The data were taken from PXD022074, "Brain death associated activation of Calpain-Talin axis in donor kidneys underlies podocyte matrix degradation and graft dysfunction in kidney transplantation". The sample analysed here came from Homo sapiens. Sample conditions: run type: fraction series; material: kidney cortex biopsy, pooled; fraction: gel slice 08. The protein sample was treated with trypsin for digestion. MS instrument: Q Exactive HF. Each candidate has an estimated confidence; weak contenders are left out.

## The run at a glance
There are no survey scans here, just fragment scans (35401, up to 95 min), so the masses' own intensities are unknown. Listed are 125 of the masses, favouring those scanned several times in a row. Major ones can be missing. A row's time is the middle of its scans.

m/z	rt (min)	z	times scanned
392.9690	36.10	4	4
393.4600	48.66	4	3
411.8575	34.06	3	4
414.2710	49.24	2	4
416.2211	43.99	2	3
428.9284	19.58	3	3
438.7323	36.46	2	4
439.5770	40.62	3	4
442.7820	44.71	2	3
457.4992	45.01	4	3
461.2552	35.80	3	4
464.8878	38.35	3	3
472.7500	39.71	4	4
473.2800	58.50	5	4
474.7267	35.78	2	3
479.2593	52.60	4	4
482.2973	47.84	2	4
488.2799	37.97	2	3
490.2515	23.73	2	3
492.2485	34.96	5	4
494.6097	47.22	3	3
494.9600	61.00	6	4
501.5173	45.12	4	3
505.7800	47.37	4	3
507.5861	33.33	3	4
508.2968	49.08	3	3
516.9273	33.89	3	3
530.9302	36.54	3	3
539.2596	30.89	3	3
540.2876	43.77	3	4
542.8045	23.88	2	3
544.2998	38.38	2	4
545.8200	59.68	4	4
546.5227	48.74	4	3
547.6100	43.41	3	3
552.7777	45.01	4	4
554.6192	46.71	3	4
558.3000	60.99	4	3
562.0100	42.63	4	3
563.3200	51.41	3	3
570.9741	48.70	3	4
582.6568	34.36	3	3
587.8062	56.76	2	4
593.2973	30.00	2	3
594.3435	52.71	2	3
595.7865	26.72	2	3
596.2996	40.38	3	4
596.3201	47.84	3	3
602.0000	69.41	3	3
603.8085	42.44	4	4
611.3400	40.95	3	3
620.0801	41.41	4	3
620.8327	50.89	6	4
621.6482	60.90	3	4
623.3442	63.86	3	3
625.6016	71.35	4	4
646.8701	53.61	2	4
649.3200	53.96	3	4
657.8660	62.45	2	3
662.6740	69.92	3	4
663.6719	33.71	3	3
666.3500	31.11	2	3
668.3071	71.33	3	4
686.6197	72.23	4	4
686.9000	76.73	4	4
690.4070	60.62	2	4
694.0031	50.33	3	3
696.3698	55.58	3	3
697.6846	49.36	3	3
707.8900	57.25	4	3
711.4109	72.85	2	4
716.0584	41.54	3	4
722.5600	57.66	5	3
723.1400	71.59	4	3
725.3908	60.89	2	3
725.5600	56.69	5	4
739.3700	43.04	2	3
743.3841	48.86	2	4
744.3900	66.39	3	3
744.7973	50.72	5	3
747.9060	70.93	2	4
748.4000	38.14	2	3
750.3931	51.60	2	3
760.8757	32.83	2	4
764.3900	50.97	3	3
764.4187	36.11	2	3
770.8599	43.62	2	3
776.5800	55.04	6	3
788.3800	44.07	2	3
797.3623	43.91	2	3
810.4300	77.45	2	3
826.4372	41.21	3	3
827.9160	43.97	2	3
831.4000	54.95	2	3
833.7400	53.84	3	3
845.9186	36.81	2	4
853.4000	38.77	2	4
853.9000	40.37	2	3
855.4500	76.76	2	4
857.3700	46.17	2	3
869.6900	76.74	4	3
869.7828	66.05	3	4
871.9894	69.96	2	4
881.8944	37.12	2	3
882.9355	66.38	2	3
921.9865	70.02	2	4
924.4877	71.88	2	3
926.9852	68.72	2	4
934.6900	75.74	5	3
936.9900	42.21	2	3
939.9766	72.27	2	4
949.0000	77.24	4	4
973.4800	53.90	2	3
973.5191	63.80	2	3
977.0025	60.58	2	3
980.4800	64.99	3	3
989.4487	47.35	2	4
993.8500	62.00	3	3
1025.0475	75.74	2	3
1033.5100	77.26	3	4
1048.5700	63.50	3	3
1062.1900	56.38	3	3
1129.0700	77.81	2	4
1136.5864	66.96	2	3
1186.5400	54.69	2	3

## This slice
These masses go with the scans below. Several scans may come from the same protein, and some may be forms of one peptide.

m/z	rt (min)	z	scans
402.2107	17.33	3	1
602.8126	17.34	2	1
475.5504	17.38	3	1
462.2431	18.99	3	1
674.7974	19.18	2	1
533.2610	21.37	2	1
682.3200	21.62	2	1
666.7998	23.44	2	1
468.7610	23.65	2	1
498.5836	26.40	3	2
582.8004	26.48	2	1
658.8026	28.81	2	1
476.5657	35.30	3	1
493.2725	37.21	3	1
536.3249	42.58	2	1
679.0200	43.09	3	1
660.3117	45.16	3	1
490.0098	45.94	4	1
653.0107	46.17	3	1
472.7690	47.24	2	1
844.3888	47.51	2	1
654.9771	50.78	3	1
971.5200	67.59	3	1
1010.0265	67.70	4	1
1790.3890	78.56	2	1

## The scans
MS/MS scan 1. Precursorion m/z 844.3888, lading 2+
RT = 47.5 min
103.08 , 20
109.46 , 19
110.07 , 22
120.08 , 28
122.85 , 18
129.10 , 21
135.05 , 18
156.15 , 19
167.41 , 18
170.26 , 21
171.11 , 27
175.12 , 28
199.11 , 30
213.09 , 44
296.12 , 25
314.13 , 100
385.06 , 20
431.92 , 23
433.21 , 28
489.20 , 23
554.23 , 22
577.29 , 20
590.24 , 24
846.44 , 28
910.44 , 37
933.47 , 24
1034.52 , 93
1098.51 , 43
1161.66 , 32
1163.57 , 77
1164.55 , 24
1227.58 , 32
Call: TPDFESTGLYSAM[Oxidation]PR (confident)
Peak identities:
103.08 , 20 = none
109.46 , 19 = none
110.07 , 22 = none
120.08 , 28 = F immonium
122.85 , 18 = none
129.10 , 21 = none
135.05 , 18 = none
156.15 , 19 = none
167.41 , 18 = none
170.26 , 21 = none
171.11 , 27 = a2
175.12 , 28 = y1
199.11 , 30 = b2
213.09 , 44 = none
296.12 , 25 = b3-H2O
314.13 , 100 = b3
385.06 , 20 = none
431.92 , 23 = none
433.21 , 28 = none
489.20 , 23 = int PDFE
554.23 , 22 = none
577.29 , 20 = y5
590.24 , 24 = b5
846.44 , 28 = none
910.44 , 37 = y8
933.47 , 24 = none
1034.52 , 93 = y10-CH4SO
1098.51 , 43 = y10
1161.66 , 32 = none
1163.57 , 77 = y11-CH4SO
1164.55 , 24 = none
1227.58 , 32 = y11

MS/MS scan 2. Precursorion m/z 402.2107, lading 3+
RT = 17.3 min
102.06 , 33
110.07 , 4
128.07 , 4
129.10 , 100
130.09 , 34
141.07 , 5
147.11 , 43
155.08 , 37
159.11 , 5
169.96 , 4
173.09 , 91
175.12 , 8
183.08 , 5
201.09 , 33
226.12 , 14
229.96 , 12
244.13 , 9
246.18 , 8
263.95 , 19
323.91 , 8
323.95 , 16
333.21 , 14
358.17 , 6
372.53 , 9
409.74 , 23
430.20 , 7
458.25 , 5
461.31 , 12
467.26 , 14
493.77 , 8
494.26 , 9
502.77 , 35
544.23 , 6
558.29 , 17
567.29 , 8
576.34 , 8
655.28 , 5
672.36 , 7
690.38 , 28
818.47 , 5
Call: AEADKNDKSVK (confident)
Peak identities:
102.06 , 33 = E immonium
110.07 , 4 = none
128.07 , 4 = none
129.10 , 100 = y1-H2O
130.09 , 34 = y1-NH3
141.07 , 5 = none
147.11 , 43 = y1
155.08 , 37 = none
159.11 , 5 = none
169.96 , 4 = none
173.09 , 91 = a2
175.12 , 8 = none
183.08 , 5 = b2-H2O
201.09 , 33 = b2
226.12 , 14 = none
229.96 , 12 = none
244.13 , 9 = a3
246.18 , 8 = y2
263.95 , 19 = none
323.91 , 8 = none
323.95 , 16 = none
333.21 , 14 = y3
358.17 , 6 = int DKN
372.53 , 9 = none
409.74 , 23 = y7++
430.20 , 7 = none
458.25 , 5 = y8-H2O++
461.31 , 12 = y4
467.26 , 14 = y8++
493.77 , 8 = y9-H2O++
494.26 , 9 = y9-NH3++
502.77 , 35 = y9++
544.23 , 6 = none
558.29 , 17 = y10-H2O++
567.29 , 8 = y10++
576.34 , 8 = y5
655.28 , 5 = none
672.36 , 7 = none
690.38 , 28 = y6
818.47 , 5 = y7

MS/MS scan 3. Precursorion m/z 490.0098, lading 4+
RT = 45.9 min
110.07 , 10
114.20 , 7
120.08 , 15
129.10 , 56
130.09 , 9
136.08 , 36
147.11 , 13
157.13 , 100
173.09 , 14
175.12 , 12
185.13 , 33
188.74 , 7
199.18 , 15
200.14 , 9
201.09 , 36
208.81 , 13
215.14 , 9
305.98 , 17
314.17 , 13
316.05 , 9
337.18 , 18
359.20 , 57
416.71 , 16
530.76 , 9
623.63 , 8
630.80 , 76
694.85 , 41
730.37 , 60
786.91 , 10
Call: ALAEIAKAELDDTPMRGR (confident)
Peak identities:
110.07 , 10 = none
114.20 , 7 = none
120.08 , 15 = none
129.10 , 56 = none
130.09 , 9 = y3+++
136.08 , 36 = none
147.11 , 13 = none
157.13 , 100 = a2
173.09 , 14 = int AE-CO
175.12 , 12 = y1
185.13 , 33 = b2
188.74 , 7 = none
199.18 , 15 = none
200.14 , 9 = int AK
201.09 , 36 = int AE
208.81 , 13 = none
215.14 , 9 = none
305.98 , 17 = none
314.17 , 13 = int LAE
316.05 , 9 = none
337.18 , 18 = none
359.20 , 57 = y6++
416.71 , 16 = y7++
530.76 , 9 = y9++
623.63 , 8 = none
630.80 , 76 = y11++
694.85 , 41 = y12++
730.37 , 60 = y13++
786.91 , 10 = y14++

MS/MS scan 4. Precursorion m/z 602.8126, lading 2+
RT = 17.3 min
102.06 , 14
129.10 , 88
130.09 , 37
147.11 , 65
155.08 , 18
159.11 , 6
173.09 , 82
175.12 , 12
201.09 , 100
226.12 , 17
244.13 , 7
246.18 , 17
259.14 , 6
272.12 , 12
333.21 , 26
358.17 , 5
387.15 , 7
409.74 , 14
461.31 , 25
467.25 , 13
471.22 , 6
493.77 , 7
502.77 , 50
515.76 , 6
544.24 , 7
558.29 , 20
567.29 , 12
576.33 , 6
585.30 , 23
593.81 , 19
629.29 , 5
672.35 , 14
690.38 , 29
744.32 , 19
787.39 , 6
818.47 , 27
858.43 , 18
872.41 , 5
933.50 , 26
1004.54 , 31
Same neutral mass as scan 2, in a different charge state and at about the same time. Shared peaks include that scan's y4, y5, y6, y7, y7++, y8++, y9++ and y10++.
Call: AEADKNDKSVK (confident)
Peak identities:
102.06 , 14 = E immonium
129.10 , 88 = y1-H2O
130.09 , 37 = y1-NH3
147.11 , 65 = y1
155.08 , 18 = none
159.11 , 6 = none
173.09 , 82 = a2
175.12 , 12 = none
201.09 , 100 = b2
226.12 , 17 = none
244.13 , 7 = a3
246.18 , 17 = y2
259.14 , 6 = none
272.12 , 12 = b3
333.21 , 26 = y3
358.17 , 5 = int DKN
387.15 , 7 = b4
409.74 , 14 = y7++
461.31 , 25 = y4
467.25 , 13 = y8++
471.22 , 6 = b9-H2O++
493.77 , 7 = y9-H2O++
502.77 , 50 = y9++
515.76 , 6 = none
544.24 , 7 = none
558.29 , 20 = y10-H2O++
567.29 , 12 = y10++
576.33 , 6 = y5
585.30 , 23 = none
593.81 , 19 = precursor-H2O++
629.29 , 5 = b6
672.35 , 14 = none
690.38 , 29 = y6
744.32 , 19 = b7
787.39 , 6 = none
818.47 , 27 = y7
858.43 , 18 = none
872.41 , 5 = b8
933.50 , 26 = y8
1004.54 , 31 = y9

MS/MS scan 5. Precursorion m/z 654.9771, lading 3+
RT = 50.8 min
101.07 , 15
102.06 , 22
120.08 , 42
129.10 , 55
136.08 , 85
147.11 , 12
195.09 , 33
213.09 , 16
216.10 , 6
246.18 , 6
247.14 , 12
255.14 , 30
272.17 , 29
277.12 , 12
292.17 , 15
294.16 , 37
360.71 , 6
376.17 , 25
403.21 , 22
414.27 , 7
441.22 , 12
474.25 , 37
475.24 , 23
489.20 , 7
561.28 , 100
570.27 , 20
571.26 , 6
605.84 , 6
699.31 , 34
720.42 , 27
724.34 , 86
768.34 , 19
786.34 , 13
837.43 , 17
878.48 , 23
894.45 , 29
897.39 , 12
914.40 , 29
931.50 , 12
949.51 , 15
Call: YKTPDFESTGLYSAMPR (fairly confident)
Peak identities:
101.07 , 15 = none
102.06 , 22 = E immonium
120.08 , 42 = F immonium
129.10 , 55 = none
136.08 , 85 = Y immonium
147.11 , 12 = none
195.09 , 33 = none
213.09 , 16 = int PD
216.10 , 6 = none
246.18 , 6 = none
247.14 , 12 = none
255.14 , 30 = y2-NH3
272.17 , 29 = y2
277.12 , 12 = int FE
292.17 , 15 = b2
294.16 , 37 = none
360.71 , 6 = none
376.17 , 25 = none
403.21 , 22 = y3
414.27 , 7 = none
441.22 , 12 = none
474.25 , 37 = y4
475.24 , 23 = none
489.20 , 7 = int PDFE
561.28 , 100 = y5
570.27 , 20 = none
571.26 , 6 = none
605.84 , 6 = none
699.31 , 34 = none
720.42 , 27 = none
724.34 , 86 = y6
768.34 , 19 = none
786.34 , 13 = none
837.43 , 17 = y7
878.48 , 23 = none
894.45 , 29 = y8
897.39 , 12 = none
914.40 , 29 = none
931.50 , 12 = none
949.51 , 15 = none

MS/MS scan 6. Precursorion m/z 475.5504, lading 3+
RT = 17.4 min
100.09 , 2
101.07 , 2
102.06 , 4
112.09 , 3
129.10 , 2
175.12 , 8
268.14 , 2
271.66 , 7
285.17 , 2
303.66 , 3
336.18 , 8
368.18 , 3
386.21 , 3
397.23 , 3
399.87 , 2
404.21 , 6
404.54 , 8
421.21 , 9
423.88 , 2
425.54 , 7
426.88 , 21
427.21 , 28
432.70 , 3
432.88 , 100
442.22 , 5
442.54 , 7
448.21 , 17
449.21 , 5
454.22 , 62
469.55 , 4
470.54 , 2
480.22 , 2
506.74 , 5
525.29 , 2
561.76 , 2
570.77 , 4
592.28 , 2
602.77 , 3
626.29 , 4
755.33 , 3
Call: QREM[Oxidation]EEQM[Oxidation]RR (fairly confident)
Peak identities:
100.09 , 2 = none
101.07 , 2 = a1
102.06 , 4 = E immonium
112.09 , 3 = R-NH3 immonium
129.10 , 2 = none
175.12 , 8 = y1
268.14 , 2 = b2-NH3
271.66 , 7 = y4-CH4SO++
285.17 , 2 = b2
303.66 , 3 = y4++
336.18 , 8 = y5-CH4SO++
368.18 , 3 = y5++
386.21 , 3 = a3
397.23 , 3 = none
399.87 , 2 = none
404.21 , 6 = none
404.54 , 8 = none
421.21 , 9 = none
423.88 , 2 = none
425.54 , 7 = none
426.88 , 21 = none
427.21 , 28 = none
432.70 , 3 = y6++
432.88 , 100 = none
442.22 , 5 = none
442.54 , 7 = none
448.21 , 17 = none
449.21 , 5 = none
454.22 , 62 = precursor-CH4SO+++
469.55 , 4 = precursor-H2O+++
470.54 , 2 = none
480.22 , 2 = none
506.74 , 5 = none
525.29 , 2 = none
561.76 , 2 = none
570.77 , 4 = none
592.28 , 2 = none
602.77 , 3 = none
626.29 , 4 = b5-CH4SO
755.33 , 3 = b6-CH4SO

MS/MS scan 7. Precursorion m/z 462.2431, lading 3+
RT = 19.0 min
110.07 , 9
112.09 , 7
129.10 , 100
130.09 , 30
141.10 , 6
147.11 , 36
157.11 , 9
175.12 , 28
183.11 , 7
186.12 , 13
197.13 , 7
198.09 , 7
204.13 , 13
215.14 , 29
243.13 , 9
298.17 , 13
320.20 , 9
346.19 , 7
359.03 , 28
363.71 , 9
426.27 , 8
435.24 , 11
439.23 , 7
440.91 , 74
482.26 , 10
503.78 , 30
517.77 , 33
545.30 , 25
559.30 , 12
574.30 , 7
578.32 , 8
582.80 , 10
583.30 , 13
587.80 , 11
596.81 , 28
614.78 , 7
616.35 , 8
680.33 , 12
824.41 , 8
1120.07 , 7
Call: RPAGGRPSPSAM[Oxidation]GK (fairly confident)
Peak identities:
110.07 , 9 = none
112.09 , 7 = R-NH3 immonium
129.10 , 100 = y1-H2O
130.09 , 30 = y1-NH3
141.10 , 6 = none
147.11 , 36 = y1
157.11 , 9 = none
175.12 , 28 = none
183.11 , 7 = none
186.12 , 13 = y2-H2O
197.13 , 7 = none
198.09 , 7 = none
204.13 , 13 = y2
215.14 , 29 = none
243.13 , 9 = none
298.17 , 13 = b6++
320.20 , 9 = none
346.19 , 7 = none
359.03 , 28 = none
363.71 , 9 = none
426.27 , 8 = none
435.24 , 11 = none
439.23 , 7 = b5
440.91 , 74 = precursor-CH4SO+++
482.26 , 10 = b10++
503.78 , 30 = none
517.77 , 33 = b11++
545.30 , 25 = none
559.30 , 12 = none
574.30 , 7 = none
578.32 , 8 = b6-NH3
582.80 , 10 = none
583.30 , 13 = none
587.80 , 11 = none
596.81 , 28 = none
614.78 , 7 = none
616.35 , 8 = none
680.33 , 12 = none
824.41 , 8 = none
1120.07 , 7 = none

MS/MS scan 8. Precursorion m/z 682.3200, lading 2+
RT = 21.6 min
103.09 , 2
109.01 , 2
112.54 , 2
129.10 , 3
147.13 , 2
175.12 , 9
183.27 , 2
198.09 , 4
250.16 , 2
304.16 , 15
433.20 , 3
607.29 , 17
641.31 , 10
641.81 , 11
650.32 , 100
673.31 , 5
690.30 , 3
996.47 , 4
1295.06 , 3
Call: EM[Oxidation]QLRQEEER (fairly confident)
Peak identities:
103.09 , 2 = none
109.01 , 2 = none
112.54 , 2 = none
129.10 , 3 = none
147.13 , 2 = none
175.12 , 9 = y1
183.27 , 2 = none
198.09 , 4 = none
250.16 , 2 = none
304.16 , 15 = y2
433.20 , 3 = y3
607.29 , 17 = none
641.31 , 10 = none
641.81 , 11 = none
650.32 , 100 = precursor-CH4SO++
673.31 , 5 = precursor-H2O++
690.30 , 3 = y5
996.47 , 4 = b8-CH4SO
1295.06 , 3 = none

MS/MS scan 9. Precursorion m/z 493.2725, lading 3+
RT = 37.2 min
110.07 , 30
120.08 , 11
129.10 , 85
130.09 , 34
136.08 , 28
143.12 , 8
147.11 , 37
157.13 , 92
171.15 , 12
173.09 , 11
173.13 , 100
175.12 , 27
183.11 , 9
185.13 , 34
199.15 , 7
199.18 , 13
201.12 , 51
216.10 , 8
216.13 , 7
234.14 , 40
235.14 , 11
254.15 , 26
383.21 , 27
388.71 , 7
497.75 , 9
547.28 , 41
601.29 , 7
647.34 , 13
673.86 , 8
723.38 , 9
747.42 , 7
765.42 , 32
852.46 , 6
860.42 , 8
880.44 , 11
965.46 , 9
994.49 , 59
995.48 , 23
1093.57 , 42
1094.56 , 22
Call: LATVVNDERFVSK (confident)
Peak identities:
110.07 , 30 = none
120.08 , 11 = F immonium
129.10 , 85 = y1-H2O
130.09 , 34 = y1-NH3
136.08 , 28 = none
143.12 , 8 = none
147.11 , 37 = y1
157.13 , 92 = a2
171.15 , 12 = int VV-CO
173.09 , 11 = int AT
173.13 , 100 = int TV-CO
175.12 , 27 = none
183.11 , 9 = int TV-H2O
185.13 , 34 = b2
199.15 , 7 = int VV
199.18 , 13 = none
201.12 , 51 = int TV
216.10 , 8 = none
216.13 , 7 = y2-H2O
234.14 , 40 = y2
235.14 , 11 = none
254.15 , 26 = none
383.21 , 27 = y6++
388.71 , 7 = none
497.75 , 9 = y8++
547.28 , 41 = y9++
601.29 , 7 = none
647.34 , 13 = y11++
673.86 , 8 = none
723.38 , 9 = none
747.42 , 7 = y6-H2O
765.42 , 32 = y6
852.46 , 6 = none
860.42 , 8 = none
880.44 , 11 = none
965.46 , 9 = none
994.49 , 59 = y8
995.48 , 23 = none
1093.57 , 42 = y9
1094.56 , 22 = none

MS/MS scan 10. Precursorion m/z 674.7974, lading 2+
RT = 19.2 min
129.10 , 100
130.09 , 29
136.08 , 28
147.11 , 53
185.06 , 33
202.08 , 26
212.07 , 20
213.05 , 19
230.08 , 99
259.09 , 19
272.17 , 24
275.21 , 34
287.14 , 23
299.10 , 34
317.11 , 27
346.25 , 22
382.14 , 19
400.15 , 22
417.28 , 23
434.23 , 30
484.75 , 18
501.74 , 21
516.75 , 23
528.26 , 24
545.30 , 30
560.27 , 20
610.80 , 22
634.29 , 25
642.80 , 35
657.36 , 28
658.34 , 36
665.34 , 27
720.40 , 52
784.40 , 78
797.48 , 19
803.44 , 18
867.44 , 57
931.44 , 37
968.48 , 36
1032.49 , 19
Call: DNSTM[Oxidation]GYM[Oxidation]AAKK (confident)
Peak identities:
129.10 , 100 = y1-H2O
130.09 , 29 = y1-NH3
136.08 , 28 = Y immonium
147.11 , 53 = y1
185.06 , 33 = none
202.08 , 26 = a2
212.07 , 20 = b2-H2O
213.05 , 19 = b2-NH3
230.08 , 99 = b2
259.09 , 19 = none
272.17 , 24 = none
275.21 , 34 = y2
287.14 , 23 = none
299.10 , 34 = b3-H2O
317.11 , 27 = b3
346.25 , 22 = y3
382.14 , 19 = int YM[Oxidation]A
400.15 , 22 = b4-H2O
417.28 , 23 = y4
434.23 , 30 = none
484.75 , 18 = y9-CH4SO++
501.74 , 21 = none
516.75 , 23 = y9++
528.26 , 24 = y10-CH4SO++
545.30 , 30 = none
560.27 , 20 = y10++
610.80 , 22 = none
634.29 , 25 = none
642.80 , 35 = precursor-CH4SO++
657.36 , 28 = none
658.34 , 36 = none
665.34 , 27 = none
720.40 , 52 = y7-CH4SO
784.40 , 78 = y7
797.48 , 19 = none
803.44 , 18 = none
867.44 , 57 = y8-CH4SO
931.44 , 37 = y8
968.48 , 36 = none
1032.49 , 19 = y9

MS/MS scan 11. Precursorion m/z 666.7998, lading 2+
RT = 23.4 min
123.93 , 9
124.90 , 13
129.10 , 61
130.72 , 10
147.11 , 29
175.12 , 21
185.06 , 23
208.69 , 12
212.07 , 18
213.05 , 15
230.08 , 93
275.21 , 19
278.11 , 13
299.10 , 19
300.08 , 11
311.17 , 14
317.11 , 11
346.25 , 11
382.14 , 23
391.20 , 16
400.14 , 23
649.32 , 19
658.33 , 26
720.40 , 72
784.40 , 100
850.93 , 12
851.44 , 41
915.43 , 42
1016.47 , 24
Compared with scan 10, this peptide measures about 16.00 Da lighter. Shared peaks include scan 10's b2, b3, y1, y2, y3 and y7. Shifted by that mass: that scan's y8 to 915.43.
Call: DNSTMGYM[Oxidation]AAKK (confident)
Peak identities:
123.93 , 9 = none
124.90 , 13 = none
129.10 , 61 = y1-H2O
130.72 , 10 = none
147.11 , 29 = y1
175.12 , 21 = none
185.06 , 23 = none
208.69 , 12 = none
212.07 , 18 = b2-H2O
213.05 , 15 = b2-NH3
230.08 , 93 = b2
275.21 , 19 = y2
278.11 , 13 = none
299.10 , 19 = b3-H2O
300.08 , 11 = b3-NH3
311.17 , 14 = none
317.11 , 11 = b3
346.25 , 11 = y3
382.14 , 23 = none
391.20 , 16 = none
400.14 , 23 = b4-H2O
649.32 , 19 = none
658.33 , 26 = none
720.40 , 72 = y7-CH4SO
784.40 , 100 = y7
850.93 , 12 = none
851.44 , 41 = y8-CH4SO
915.43 , 42 = y8
1016.47 , 24 = none

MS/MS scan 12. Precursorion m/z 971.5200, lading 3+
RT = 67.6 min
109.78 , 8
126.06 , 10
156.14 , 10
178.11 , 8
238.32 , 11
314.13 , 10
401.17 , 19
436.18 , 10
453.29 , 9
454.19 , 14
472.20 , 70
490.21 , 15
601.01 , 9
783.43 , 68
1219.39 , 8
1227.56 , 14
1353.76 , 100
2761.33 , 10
Call: no reliable match

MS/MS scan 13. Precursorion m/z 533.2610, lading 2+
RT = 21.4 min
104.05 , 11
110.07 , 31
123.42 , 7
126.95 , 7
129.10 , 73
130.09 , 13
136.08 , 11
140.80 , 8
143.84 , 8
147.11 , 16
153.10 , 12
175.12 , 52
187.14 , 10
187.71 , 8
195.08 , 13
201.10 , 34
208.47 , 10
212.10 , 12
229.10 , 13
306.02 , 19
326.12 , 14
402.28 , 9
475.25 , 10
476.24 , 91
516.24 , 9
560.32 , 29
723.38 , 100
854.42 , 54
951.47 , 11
Call: NPMYQKER (confident)
Peak identities:
104.05 , 11 = M immonium
110.07 , 31 = none
123.42 , 7 = none
126.95 , 7 = none
129.10 , 73 = none
130.09 , 13 = none
136.08 , 11 = Y immonium
140.80 , 8 = none
143.84 , 8 = none
147.11 , 16 = none
153.10 , 12 = none
175.12 , 52 = y1
187.14 , 10 = none
187.71 , 8 = none
195.08 , 13 = b2-NH3
201.10 , 34 = int PM-CO
208.47 , 10 = none
212.10 , 12 = b2
229.10 , 13 = int PM
306.02 , 19 = none
326.12 , 14 = b3-NH3
402.28 , 9 = none
475.25 , 10 = none
476.24 , 91 = y7++
516.24 , 9 = none
560.32 , 29 = y4
723.38 , 100 = y5
854.42 , 54 = y6
951.47 , 11 = y7

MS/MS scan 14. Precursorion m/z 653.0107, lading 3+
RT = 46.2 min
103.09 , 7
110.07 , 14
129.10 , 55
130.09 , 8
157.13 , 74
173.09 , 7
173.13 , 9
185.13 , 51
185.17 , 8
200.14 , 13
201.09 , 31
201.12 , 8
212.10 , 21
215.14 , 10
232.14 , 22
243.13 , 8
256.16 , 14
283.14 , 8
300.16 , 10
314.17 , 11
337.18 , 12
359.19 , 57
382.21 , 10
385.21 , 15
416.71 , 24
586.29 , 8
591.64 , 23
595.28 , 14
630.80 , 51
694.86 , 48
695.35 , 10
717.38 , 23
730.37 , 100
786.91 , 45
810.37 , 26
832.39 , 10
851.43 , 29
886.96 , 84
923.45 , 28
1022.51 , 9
The same neutral mass as scan 3, in a different charge state and at about the same time. Recurring here: that scan's b2, y6++, y7++, y11++, y12++, y13++ and y14++.
Call: ALAEIAKAELDDTPMRGR (confident)
Peak identities:
103.09 , 7 = none
110.07 , 14 = none
129.10 , 55 = none
130.09 , 8 = none
157.13 , 74 = a2
173.09 , 7 = int AE-CO
173.13 , 9 = none
185.13 , 51 = b2
185.17 , 8 = none
200.14 , 13 = int AK
201.09 , 31 = int AE
201.12 , 8 = none
212.10 , 21 = none
215.14 , 10 = int EI-CO
232.14 , 22 = y2
243.13 , 8 = int EI
256.16 , 14 = b3
283.14 , 8 = none
300.16 , 10 = y5-NH3++
314.17 , 11 = int LAE
337.18 , 12 = none
359.19 , 57 = y6++
382.21 , 10 = none
385.21 , 15 = b4
416.71 , 24 = y7++
586.29 , 8 = y10-H2O++
591.64 , 23 = y16+++
595.28 , 14 = y10++
630.80 , 51 = y11++
694.86 , 48 = y12++
695.35 , 10 = none
717.38 , 23 = y6
730.37 , 100 = y13++
786.91 , 45 = y14++
810.37 , 26 = none
832.39 , 10 = none
851.43 , 29 = y15++
886.96 , 84 = y16++
923.45 , 28 = none
1022.51 , 9 = none

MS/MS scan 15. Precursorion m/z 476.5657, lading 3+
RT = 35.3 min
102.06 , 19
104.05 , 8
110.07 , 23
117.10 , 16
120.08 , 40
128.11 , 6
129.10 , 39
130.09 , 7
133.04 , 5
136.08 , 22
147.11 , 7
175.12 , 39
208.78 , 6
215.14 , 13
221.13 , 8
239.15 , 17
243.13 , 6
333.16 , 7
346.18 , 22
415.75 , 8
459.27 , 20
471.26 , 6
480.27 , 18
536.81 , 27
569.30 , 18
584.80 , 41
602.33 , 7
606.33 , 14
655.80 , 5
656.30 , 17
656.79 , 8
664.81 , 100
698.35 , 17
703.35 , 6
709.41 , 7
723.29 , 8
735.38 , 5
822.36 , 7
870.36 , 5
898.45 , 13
Call: VC[Carbamidomethyl]NRYEFLNGR (confident)
Peak identities:
102.06 , 19 = E immonium
104.05 , 8 = none
110.07 , 23 = none
117.10 , 16 = none
120.08 , 40 = F immonium
128.11 , 6 = none
129.10 , 39 = none
130.09 , 7 = none
133.04 , 5 = C(cam) immonium
136.08 , 22 = Y immonium
147.11 , 7 = none
175.12 , 39 = y1
208.78 , 6 = none
215.14 , 13 = none
221.13 , 8 = none
239.15 , 17 = none
243.13 , 6 = none
333.16 , 7 = none
346.18 , 22 = y3
415.75 , 8 = none
459.27 , 20 = y4
471.26 , 6 = none
480.27 , 18 = none
536.81 , 27 = none
569.30 , 18 = none
584.80 , 41 = y9++
602.33 , 7 = none
606.33 , 14 = y5
655.80 , 5 = y10-H2O++
656.30 , 17 = y10-NH3++
656.79 , 8 = none
664.81 , 100 = y10++
698.35 , 17 = none
703.35 , 6 = none
709.41 , 7 = none
723.29 , 8 = none
735.38 , 5 = y6
822.36 , 7 = b6
870.36 , 5 = none
898.45 , 13 = y7

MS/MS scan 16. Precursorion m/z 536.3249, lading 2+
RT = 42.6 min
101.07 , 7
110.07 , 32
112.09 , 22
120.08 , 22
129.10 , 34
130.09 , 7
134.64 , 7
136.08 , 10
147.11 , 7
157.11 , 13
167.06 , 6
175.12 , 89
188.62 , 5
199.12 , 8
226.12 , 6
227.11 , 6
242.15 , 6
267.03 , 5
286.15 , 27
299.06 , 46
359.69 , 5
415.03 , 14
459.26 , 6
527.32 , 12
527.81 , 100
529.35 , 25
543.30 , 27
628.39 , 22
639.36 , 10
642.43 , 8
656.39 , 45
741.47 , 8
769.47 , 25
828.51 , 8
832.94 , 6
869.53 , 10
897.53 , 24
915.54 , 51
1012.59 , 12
Call: RSWLIIQR (confident)
Peak identities:
101.07 , 7 = Q immonium
110.07 , 32 = none
112.09 , 22 = R-NH3 immonium
120.08 , 22 = none
129.10 , 34 = none
130.09 , 7 = none
134.64 , 7 = none
136.08 , 10 = none
147.11 , 7 = none
157.11 , 13 = y1-H2O
167.06 , 6 = none
175.12 , 89 = y1
188.62 , 5 = none
199.12 , 8 = none
226.12 , 6 = none
227.11 , 6 = b2-NH3
242.15 , 6 = int IQ
267.03 , 5 = none
286.15 , 27 = y2-NH3
299.06 , 46 = none
359.69 , 5 = none
415.03 , 14 = none
459.26 , 6 = none
527.32 , 12 = precursor-H2O++
527.81 , 100 = precursor-NH3++
529.35 , 25 = y4
543.30 , 27 = b4
628.39 , 22 = a5
639.36 , 10 = b5-NH3
642.43 , 8 = y5
656.39 , 45 = b5
741.47 , 8 = a6
769.47 , 25 = b6
828.51 , 8 = y6
832.94 , 6 = none
869.53 , 10 = none
897.53 , 24 = b7
915.54 , 51 = y7
1012.59 , 12 = none

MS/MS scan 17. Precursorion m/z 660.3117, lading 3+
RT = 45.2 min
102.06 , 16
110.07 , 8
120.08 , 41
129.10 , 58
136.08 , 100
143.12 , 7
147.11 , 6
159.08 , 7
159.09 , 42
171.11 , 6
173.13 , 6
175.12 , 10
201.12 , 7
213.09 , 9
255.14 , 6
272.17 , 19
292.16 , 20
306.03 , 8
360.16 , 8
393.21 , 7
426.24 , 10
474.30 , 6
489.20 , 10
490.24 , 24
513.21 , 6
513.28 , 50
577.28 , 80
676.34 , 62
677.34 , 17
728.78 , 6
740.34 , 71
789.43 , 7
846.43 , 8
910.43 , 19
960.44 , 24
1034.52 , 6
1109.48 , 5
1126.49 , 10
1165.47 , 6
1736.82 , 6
Against scan 5, this peptide measures about 16.00 Da heavier. Recurring here: scan 5's b2 and y2. Shifted by that mass: that scan's y4 to 490.24, y5 to 577.28, y6 to 740.34.
Call: YKTPDFESTGLYSAM[Oxidation]PR (confident)
Peak identities:
102.06 , 16 = E immonium
110.07 , 8 = none
120.08 , 41 = F immonium
129.10 , 58 = none
136.08 , 100 = Y immonium
143.12 , 7 = int GL-CO
147.11 , 6 = none
159.08 , 7 = int TG
159.09 , 42 = none
171.11 , 6 = int GL
173.13 , 6 = none
175.12 , 10 = y1
201.12 , 7 = none
213.09 , 9 = int PD
255.14 , 6 = y2-NH3
272.17 , 19 = y2
292.16 , 20 = b2
306.03 , 8 = none
360.16 , 8 = int PDF
393.21 , 7 = b3
426.24 , 10 = y4-CH4SO
474.30 , 6 = none
489.20 , 10 = int PDFE
490.24 , 24 = y4
513.21 , 6 = none
513.28 , 50 = y5-CH4SO
577.28 , 80 = y5
676.34 , 62 = y6-CH4SO
677.34 , 17 = none
728.78 , 6 = none
740.34 , 71 = y6
789.43 , 7 = y7-CH4SO
846.43 , 8 = none
910.43 , 19 = y8
960.44 , 24 = none
1034.52 , 6 = y10-CH4SO
1109.48 , 5 = b10-NH3
1126.49 , 10 = b10
1165.47 , 6 = none
1736.82 , 6 = none

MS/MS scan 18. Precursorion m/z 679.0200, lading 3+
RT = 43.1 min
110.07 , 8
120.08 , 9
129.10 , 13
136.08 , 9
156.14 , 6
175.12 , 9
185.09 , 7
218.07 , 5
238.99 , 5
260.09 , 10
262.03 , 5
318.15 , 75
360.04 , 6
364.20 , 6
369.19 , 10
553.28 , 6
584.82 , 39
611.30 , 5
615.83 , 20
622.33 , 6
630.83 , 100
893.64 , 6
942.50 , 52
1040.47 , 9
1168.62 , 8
Call: SPEPSLPSAPPNVSEEKLR via the M+1 peak (tentative)
Peak identities:
110.07 , 8 = none
120.08 , 9 = none
129.10 , 13 = none
136.08 , 9 = none
156.14 , 6 = none
175.12 , 9 = y1
185.09 , 7 = b2
218.07 , 5 = none
238.99 , 5 = none
260.09 , 10 = none
262.03 , 5 = none
318.15 , 75 = none
360.04 , 6 = none
364.20 , 6 = none
369.19 , 10 = none
553.28 , 6 = none
584.82 , 39 = y10++
611.30 , 5 = b6
615.83 , 20 = none
622.33 , 6 = none
630.83 , 100 = none
893.64 , 6 = none
942.50 , 52 = none
1040.47 , 9 = none
1168.62 , 8 = y10

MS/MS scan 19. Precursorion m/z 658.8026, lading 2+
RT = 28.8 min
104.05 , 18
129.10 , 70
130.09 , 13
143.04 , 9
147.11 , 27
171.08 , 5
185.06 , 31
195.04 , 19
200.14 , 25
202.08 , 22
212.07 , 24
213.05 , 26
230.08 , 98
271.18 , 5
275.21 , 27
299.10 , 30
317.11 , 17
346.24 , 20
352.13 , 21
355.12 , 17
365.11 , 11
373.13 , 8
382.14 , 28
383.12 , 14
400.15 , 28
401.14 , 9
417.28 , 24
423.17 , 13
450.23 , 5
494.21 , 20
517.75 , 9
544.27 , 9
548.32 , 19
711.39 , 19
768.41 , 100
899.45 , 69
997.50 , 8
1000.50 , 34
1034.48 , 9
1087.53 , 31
Relative to scan 11, this peptide measures about 15.99 Da lighter. Recurring here: scan 11's b2, b3, y1, y2 and y3. Moved by the same mass: scan 11's y7 to 768.41, y8 to 899.45.
Call: DNSTMGYMAAKK (confident)
Peak identities:
104.05 , 18 = M immonium
129.10 , 70 = y1-H2O
130.09 , 13 = y1-NH3
143.04 , 9 = none
147.11 , 27 = y1
171.08 , 5 = none
185.06 , 31 = none
195.04 , 19 = none
200.14 , 25 = int AK
202.08 , 22 = a2
212.07 , 24 = b2-H2O
213.05 , 26 = b2-NH3
230.08 , 98 = b2
271.18 , 5 = int AAK
275.21 , 27 = y2
299.10 , 30 = b3-H2O
317.11 , 17 = b3
346.24 , 20 = y3
352.13 , 21 = int MGY
355.12 , 17 = none
365.11 , 11 = none
373.13 , 8 = none
382.14 , 28 = none
383.12 , 14 = none
400.15 , 28 = b4-H2O
401.14 , 9 = b4-NH3
417.28 , 24 = y4
423.17 , 13 = int GYMA
450.23 , 5 = y8++
494.21 , 20 = none
517.75 , 9 = none
544.27 , 9 = y10++
548.32 , 19 = y5
711.39 , 19 = y6
768.41 , 100 = y7
899.45 , 69 = y8
997.50 , 8 = none
1000.50 , 34 = y9
1034.48 , 9 = none
1087.53 , 31 = y10

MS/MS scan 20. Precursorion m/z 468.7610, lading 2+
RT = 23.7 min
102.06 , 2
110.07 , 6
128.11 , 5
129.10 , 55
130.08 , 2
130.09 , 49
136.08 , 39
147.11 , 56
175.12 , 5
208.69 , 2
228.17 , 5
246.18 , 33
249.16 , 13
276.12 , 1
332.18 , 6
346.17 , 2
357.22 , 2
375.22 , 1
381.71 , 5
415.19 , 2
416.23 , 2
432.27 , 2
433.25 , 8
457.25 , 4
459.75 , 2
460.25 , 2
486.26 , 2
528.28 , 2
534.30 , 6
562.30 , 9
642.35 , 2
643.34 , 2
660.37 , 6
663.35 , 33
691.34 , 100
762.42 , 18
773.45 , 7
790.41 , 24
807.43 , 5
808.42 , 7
Call: YLREEVK (confident)
Peak identities:
102.06 , 2 = E immonium
110.07 , 6 = none
128.11 , 5 = none
129.10 , 55 = y1-H2O
130.08 , 2 = none
130.09 , 49 = y1-NH3
136.08 , 39 = Y immonium
147.11 , 56 = y1
175.12 , 5 = none
208.69 , 2 = none
228.17 , 5 = y2-H2O
246.18 , 33 = y2
249.16 , 13 = a2
276.12 , 1 = none
332.18 , 6 = none
346.17 , 2 = b5++
357.22 , 2 = y3-H2O
375.22 , 1 = y3
381.71 , 5 = none
415.19 , 2 = int REE
416.23 , 2 = b3-NH3
432.27 , 2 = none
433.25 , 8 = b3
457.25 , 4 = none
459.75 , 2 = precursor-H2O++
460.25 , 2 = precursor-NH3++
486.26 , 2 = y4-H2O
528.28 , 2 = int LREE
534.30 , 6 = a4
562.30 , 9 = b4
642.35 , 2 = y5-H2O
643.34 , 2 = y5-NH3
660.37 , 6 = y5
663.35 , 33 = a5
691.34 , 100 = b5
762.42 , 18 = a6
773.45 , 7 = y6
790.41 , 24 = b6
807.43 , 5 = none
808.42 , 7 = none

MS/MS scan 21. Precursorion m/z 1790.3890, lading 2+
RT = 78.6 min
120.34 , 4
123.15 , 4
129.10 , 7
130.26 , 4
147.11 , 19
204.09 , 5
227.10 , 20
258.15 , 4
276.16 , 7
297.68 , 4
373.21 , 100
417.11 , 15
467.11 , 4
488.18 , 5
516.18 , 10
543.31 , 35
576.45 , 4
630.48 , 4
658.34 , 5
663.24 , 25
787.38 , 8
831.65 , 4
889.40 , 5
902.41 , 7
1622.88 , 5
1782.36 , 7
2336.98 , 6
Call: C[Pyro-carbamidomethyl]SEGVFLLTTTPRPVIVEPLEQLDDEDGLPEK (doubtful)
Peak identities:
120.34 , 4 = none
123.15 , 4 = none
129.10 , 7 = y1-H2O
130.26 , 4 = none
147.11 , 19 = y1
204.09 , 5 = none
227.10 , 20 = int EP
258.15 , 4 = y2-H2O
276.16 , 7 = y2
297.68 , 4 = none
373.21 , 100 = y3
417.11 , 15 = b4
467.11 , 4 = none
488.18 , 5 = a5
516.18 , 10 = b5
543.31 , 35 = y5
576.45 , 4 = none
630.48 , 4 = none
658.34 , 5 = y6
663.24 , 25 = b6
787.38 , 8 = y7
831.65 , 4 = none
889.40 , 5 = none
902.41 , 7 = y8
1622.88 , 5 = none
1782.36 , 7 = none
2336.98 , 6 = none

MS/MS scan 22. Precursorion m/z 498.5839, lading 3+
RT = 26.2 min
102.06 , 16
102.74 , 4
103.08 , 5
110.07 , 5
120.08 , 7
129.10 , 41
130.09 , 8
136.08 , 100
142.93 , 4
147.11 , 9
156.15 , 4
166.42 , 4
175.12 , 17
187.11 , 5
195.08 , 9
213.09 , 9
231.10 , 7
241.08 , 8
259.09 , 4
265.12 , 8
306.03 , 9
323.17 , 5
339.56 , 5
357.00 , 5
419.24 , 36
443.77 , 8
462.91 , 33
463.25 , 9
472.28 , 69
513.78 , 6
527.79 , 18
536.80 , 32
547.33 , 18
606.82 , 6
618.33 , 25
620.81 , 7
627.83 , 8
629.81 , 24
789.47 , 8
Call: EEYEGPNKKPRF (confident)
Peak identities:
102.06 , 16 = a1
102.74 , 4 = none
103.08 , 5 = none
110.07 , 5 = none
120.08 , 7 = F immonium
129.10 , 41 = none
130.09 , 8 = none
136.08 , 100 = Y immonium
142.93 , 4 = none
147.11 , 9 = none
156.15 , 4 = none
166.42 , 4 = none
175.12 , 17 = none
187.11 , 5 = none
195.08 , 9 = none
213.09 , 9 = none
231.10 , 7 = a2
241.08 , 8 = b2-H2O
259.09 , 4 = b2
265.12 , 8 = none
306.03 , 9 = none
323.17 , 5 = none
339.56 , 5 = none
357.00 , 5 = none
419.24 , 36 = y3
443.77 , 8 = y7++
462.91 , 33 = none
463.25 , 9 = none
472.28 , 69 = y8++
513.78 , 6 = none
527.79 , 18 = y9-H2O++
536.80 , 32 = y9++
547.33 , 18 = y4
606.82 , 6 = none
618.33 , 25 = y10++
620.81 , 7 = none
627.83 , 8 = none
629.81 , 24 = none
789.47 , 8 = y6

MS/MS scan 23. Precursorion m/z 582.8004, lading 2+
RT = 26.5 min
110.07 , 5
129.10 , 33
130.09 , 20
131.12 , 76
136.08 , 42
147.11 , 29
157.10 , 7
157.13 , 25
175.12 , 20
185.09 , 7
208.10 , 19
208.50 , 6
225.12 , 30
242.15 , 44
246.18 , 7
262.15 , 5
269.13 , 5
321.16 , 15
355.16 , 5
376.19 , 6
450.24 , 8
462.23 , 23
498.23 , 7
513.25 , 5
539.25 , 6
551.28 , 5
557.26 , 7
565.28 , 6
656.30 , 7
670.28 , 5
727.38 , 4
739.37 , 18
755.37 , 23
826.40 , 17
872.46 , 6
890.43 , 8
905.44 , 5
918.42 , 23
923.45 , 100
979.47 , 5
Call: LQPSSTTTMAK (confident)
Peak identities:
110.07 , 5 = none
129.10 , 33 = y1-H2O
130.09 , 20 = y1-NH3
131.12 , 76 = none
136.08 , 42 = none
147.11 , 29 = y1
157.10 , 7 = int PS-CO
157.13 , 25 = none
175.12 , 20 = none
185.09 , 7 = int PS
208.10 , 19 = none
208.50 , 6 = none
225.12 , 30 = b2-NH3
242.15 , 44 = b2
246.18 , 7 = none
262.15 , 5 = none
269.13 , 5 = none
321.16 , 15 = none
355.16 , 5 = none
376.19 , 6 = none
450.24 , 8 = y4
462.23 , 23 = y9++
498.23 , 7 = none
513.25 , 5 = none
539.25 , 6 = none
551.28 , 5 = y5
557.26 , 7 = none
565.28 , 6 = none
656.30 , 7 = none
670.28 , 5 = none
727.38 , 4 = none
739.37 , 18 = y7
755.37 , 23 = none
826.40 , 17 = y8
872.46 , 6 = none
890.43 , 8 = none
905.44 , 5 = y9-H2O
918.42 , 23 = none
923.45 , 100 = y9
979.47 , 5 = none

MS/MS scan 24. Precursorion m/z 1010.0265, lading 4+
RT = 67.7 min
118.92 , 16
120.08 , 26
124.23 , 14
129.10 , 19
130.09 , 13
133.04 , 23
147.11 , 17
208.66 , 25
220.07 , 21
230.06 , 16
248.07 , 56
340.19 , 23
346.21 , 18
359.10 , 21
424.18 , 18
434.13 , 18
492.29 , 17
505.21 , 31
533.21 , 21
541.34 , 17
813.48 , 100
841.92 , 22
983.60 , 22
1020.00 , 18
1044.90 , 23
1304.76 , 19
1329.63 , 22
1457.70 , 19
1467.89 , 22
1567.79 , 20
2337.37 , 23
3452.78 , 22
Call: C[Carbamidomethyl]SEGVFLLTTTPRPVIVEPLEQLDDEDGLPEKLAQK (tentative)
Peak identities:
118.92 , 16 = none
120.08 , 26 = F immonium
124.23 , 14 = none
129.10 , 19 = y1-H2O
130.09 , 13 = y1-NH3
133.04 , 23 = a1
147.11 , 17 = y1
208.66 , 25 = none
220.07 , 21 = a2
230.06 , 16 = b2-H2O
248.07 , 56 = b2
340.19 , 23 = int EPL
346.21 , 18 = y3
359.10 , 21 = b3-H2O
424.18 , 18 = none
434.13 , 18 = b4
492.29 , 17 = y9++
505.21 , 31 = a5
533.21 , 21 = b5
541.34 , 17 = none
813.48 , 100 = y7
841.92 , 22 = none
983.60 , 22 = y9
1020.00 , 18 = none
1044.90 , 23 = none
1304.76 , 19 = none
1329.63 , 22 = none
1457.70 , 19 = y13
1467.89 , 22 = none
1567.79 , 20 = none
2337.37 , 23 = none
3452.78 , 22 = none

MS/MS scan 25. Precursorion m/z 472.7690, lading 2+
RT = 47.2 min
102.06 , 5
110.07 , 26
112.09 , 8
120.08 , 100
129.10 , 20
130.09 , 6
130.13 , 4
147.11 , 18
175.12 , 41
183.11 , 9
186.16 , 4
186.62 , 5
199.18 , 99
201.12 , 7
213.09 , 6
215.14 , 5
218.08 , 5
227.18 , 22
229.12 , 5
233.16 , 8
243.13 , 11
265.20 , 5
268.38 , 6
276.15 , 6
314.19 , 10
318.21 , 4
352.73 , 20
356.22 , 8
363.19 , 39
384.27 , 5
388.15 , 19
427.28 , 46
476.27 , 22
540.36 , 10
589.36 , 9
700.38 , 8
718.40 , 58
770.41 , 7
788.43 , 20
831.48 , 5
Call: no reliable match

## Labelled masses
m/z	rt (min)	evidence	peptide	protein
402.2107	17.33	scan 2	AEADKNDKSVK	HSP90AA1
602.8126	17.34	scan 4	AEADKNDKSVK	HSP90AA1
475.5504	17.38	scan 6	QREM[Oxidation]EEQM[Oxidation]RR	SFPQ
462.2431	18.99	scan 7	RPAGGRPSPSAM[Oxidation]GK	LARP4B
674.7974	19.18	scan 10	DNSTM[Oxidation]GYM[Oxidation]AAKK	HSP90AA1
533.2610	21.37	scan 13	NPMYQKER	SFPQ
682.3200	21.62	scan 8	EM[Oxidation]QLRQEEER	SFPQ
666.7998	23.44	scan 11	DNSTMGYM[Oxidation]AAKK	HSP90AA1
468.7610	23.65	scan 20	YLREEVK	LARP4B (or a close relative)
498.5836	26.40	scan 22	EEYEGPNKKPRF	SFPQ
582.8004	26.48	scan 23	LQPSSTTTMAK	AOC1
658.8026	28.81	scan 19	DNSTMGYMAAKK	HSP90AA1
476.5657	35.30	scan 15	VC[Carbamidomethyl]NRYEFLNGR	PLG
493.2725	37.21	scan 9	LATVVNDERFVSK	XAB2
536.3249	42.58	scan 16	RSWLIIQR	AOC1
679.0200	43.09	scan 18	SPEPSLPSAPPNVSEEKLR via the M+1 peak (uncertain)	SLCO4C1, if the peptide is right
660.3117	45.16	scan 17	YKTPDFESTGLYSAM[Oxidation]PR	GATM
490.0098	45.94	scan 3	ALAEIAKAELDDTPMRGR	SFPQ
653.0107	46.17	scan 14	ALAEIAKAELDDTPMRGR	SFPQ
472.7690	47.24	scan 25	unknown	-
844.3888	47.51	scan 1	TPDFESTGLYSAM[Oxidation]PR	GATM
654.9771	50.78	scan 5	YKTPDFESTGLYSAMPR	GATM
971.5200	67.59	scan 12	unknown	-
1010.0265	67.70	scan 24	C[Carbamidomethyl]SEGVFLLTTTPRPVIVEPLEQLDDEDGLPEKLAQK (uncertain)	SFPQ, if the peptide is right
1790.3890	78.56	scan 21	C[Pyro-carbamidomethyl]SEGVFLLTTTPRPVIVEPLEQLDDEDGLPEK (only a guess)	SFPQ, if the peptide is right

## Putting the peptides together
- Scans 1, 5 and 17: 2 peptides of Glycine amidinotransferase, mitochondrial (GATM, P50440). These scans cover residues 153-169 of its 423 residues.
- Scans 2, 4, 10, 11 and 19: 2 peptides of Heat shock protein HSP 90-alpha (HSP90AA1, P07900). These scans cover residues 621-632 and 650-660 of its 732 residues.
- Scans 3, 6, 8, 13, 14 and 22: 5 peptides of Splicing factor, proline- and glutamine-rich (SFPQ, P23246). These scans cover residues 343-360, 467-474, 562-571, 582-591 and 696-707 of its 707 residues. Scans 21 and 24 may belong here too.
- Scans 7 and 20: 2 peptides of La-related protein 4B (LARP4B, Q92615). These scans cover residues 291-297 and 711-724 of its 738 residues. 1 of the peptides could also come from a close relative.
- Scans 16 and 23: 2 peptides of Diamine oxidase [copper-containing] (AOC1, P19801). These scans cover residues 56-66 and 198-205 of its 751 residues.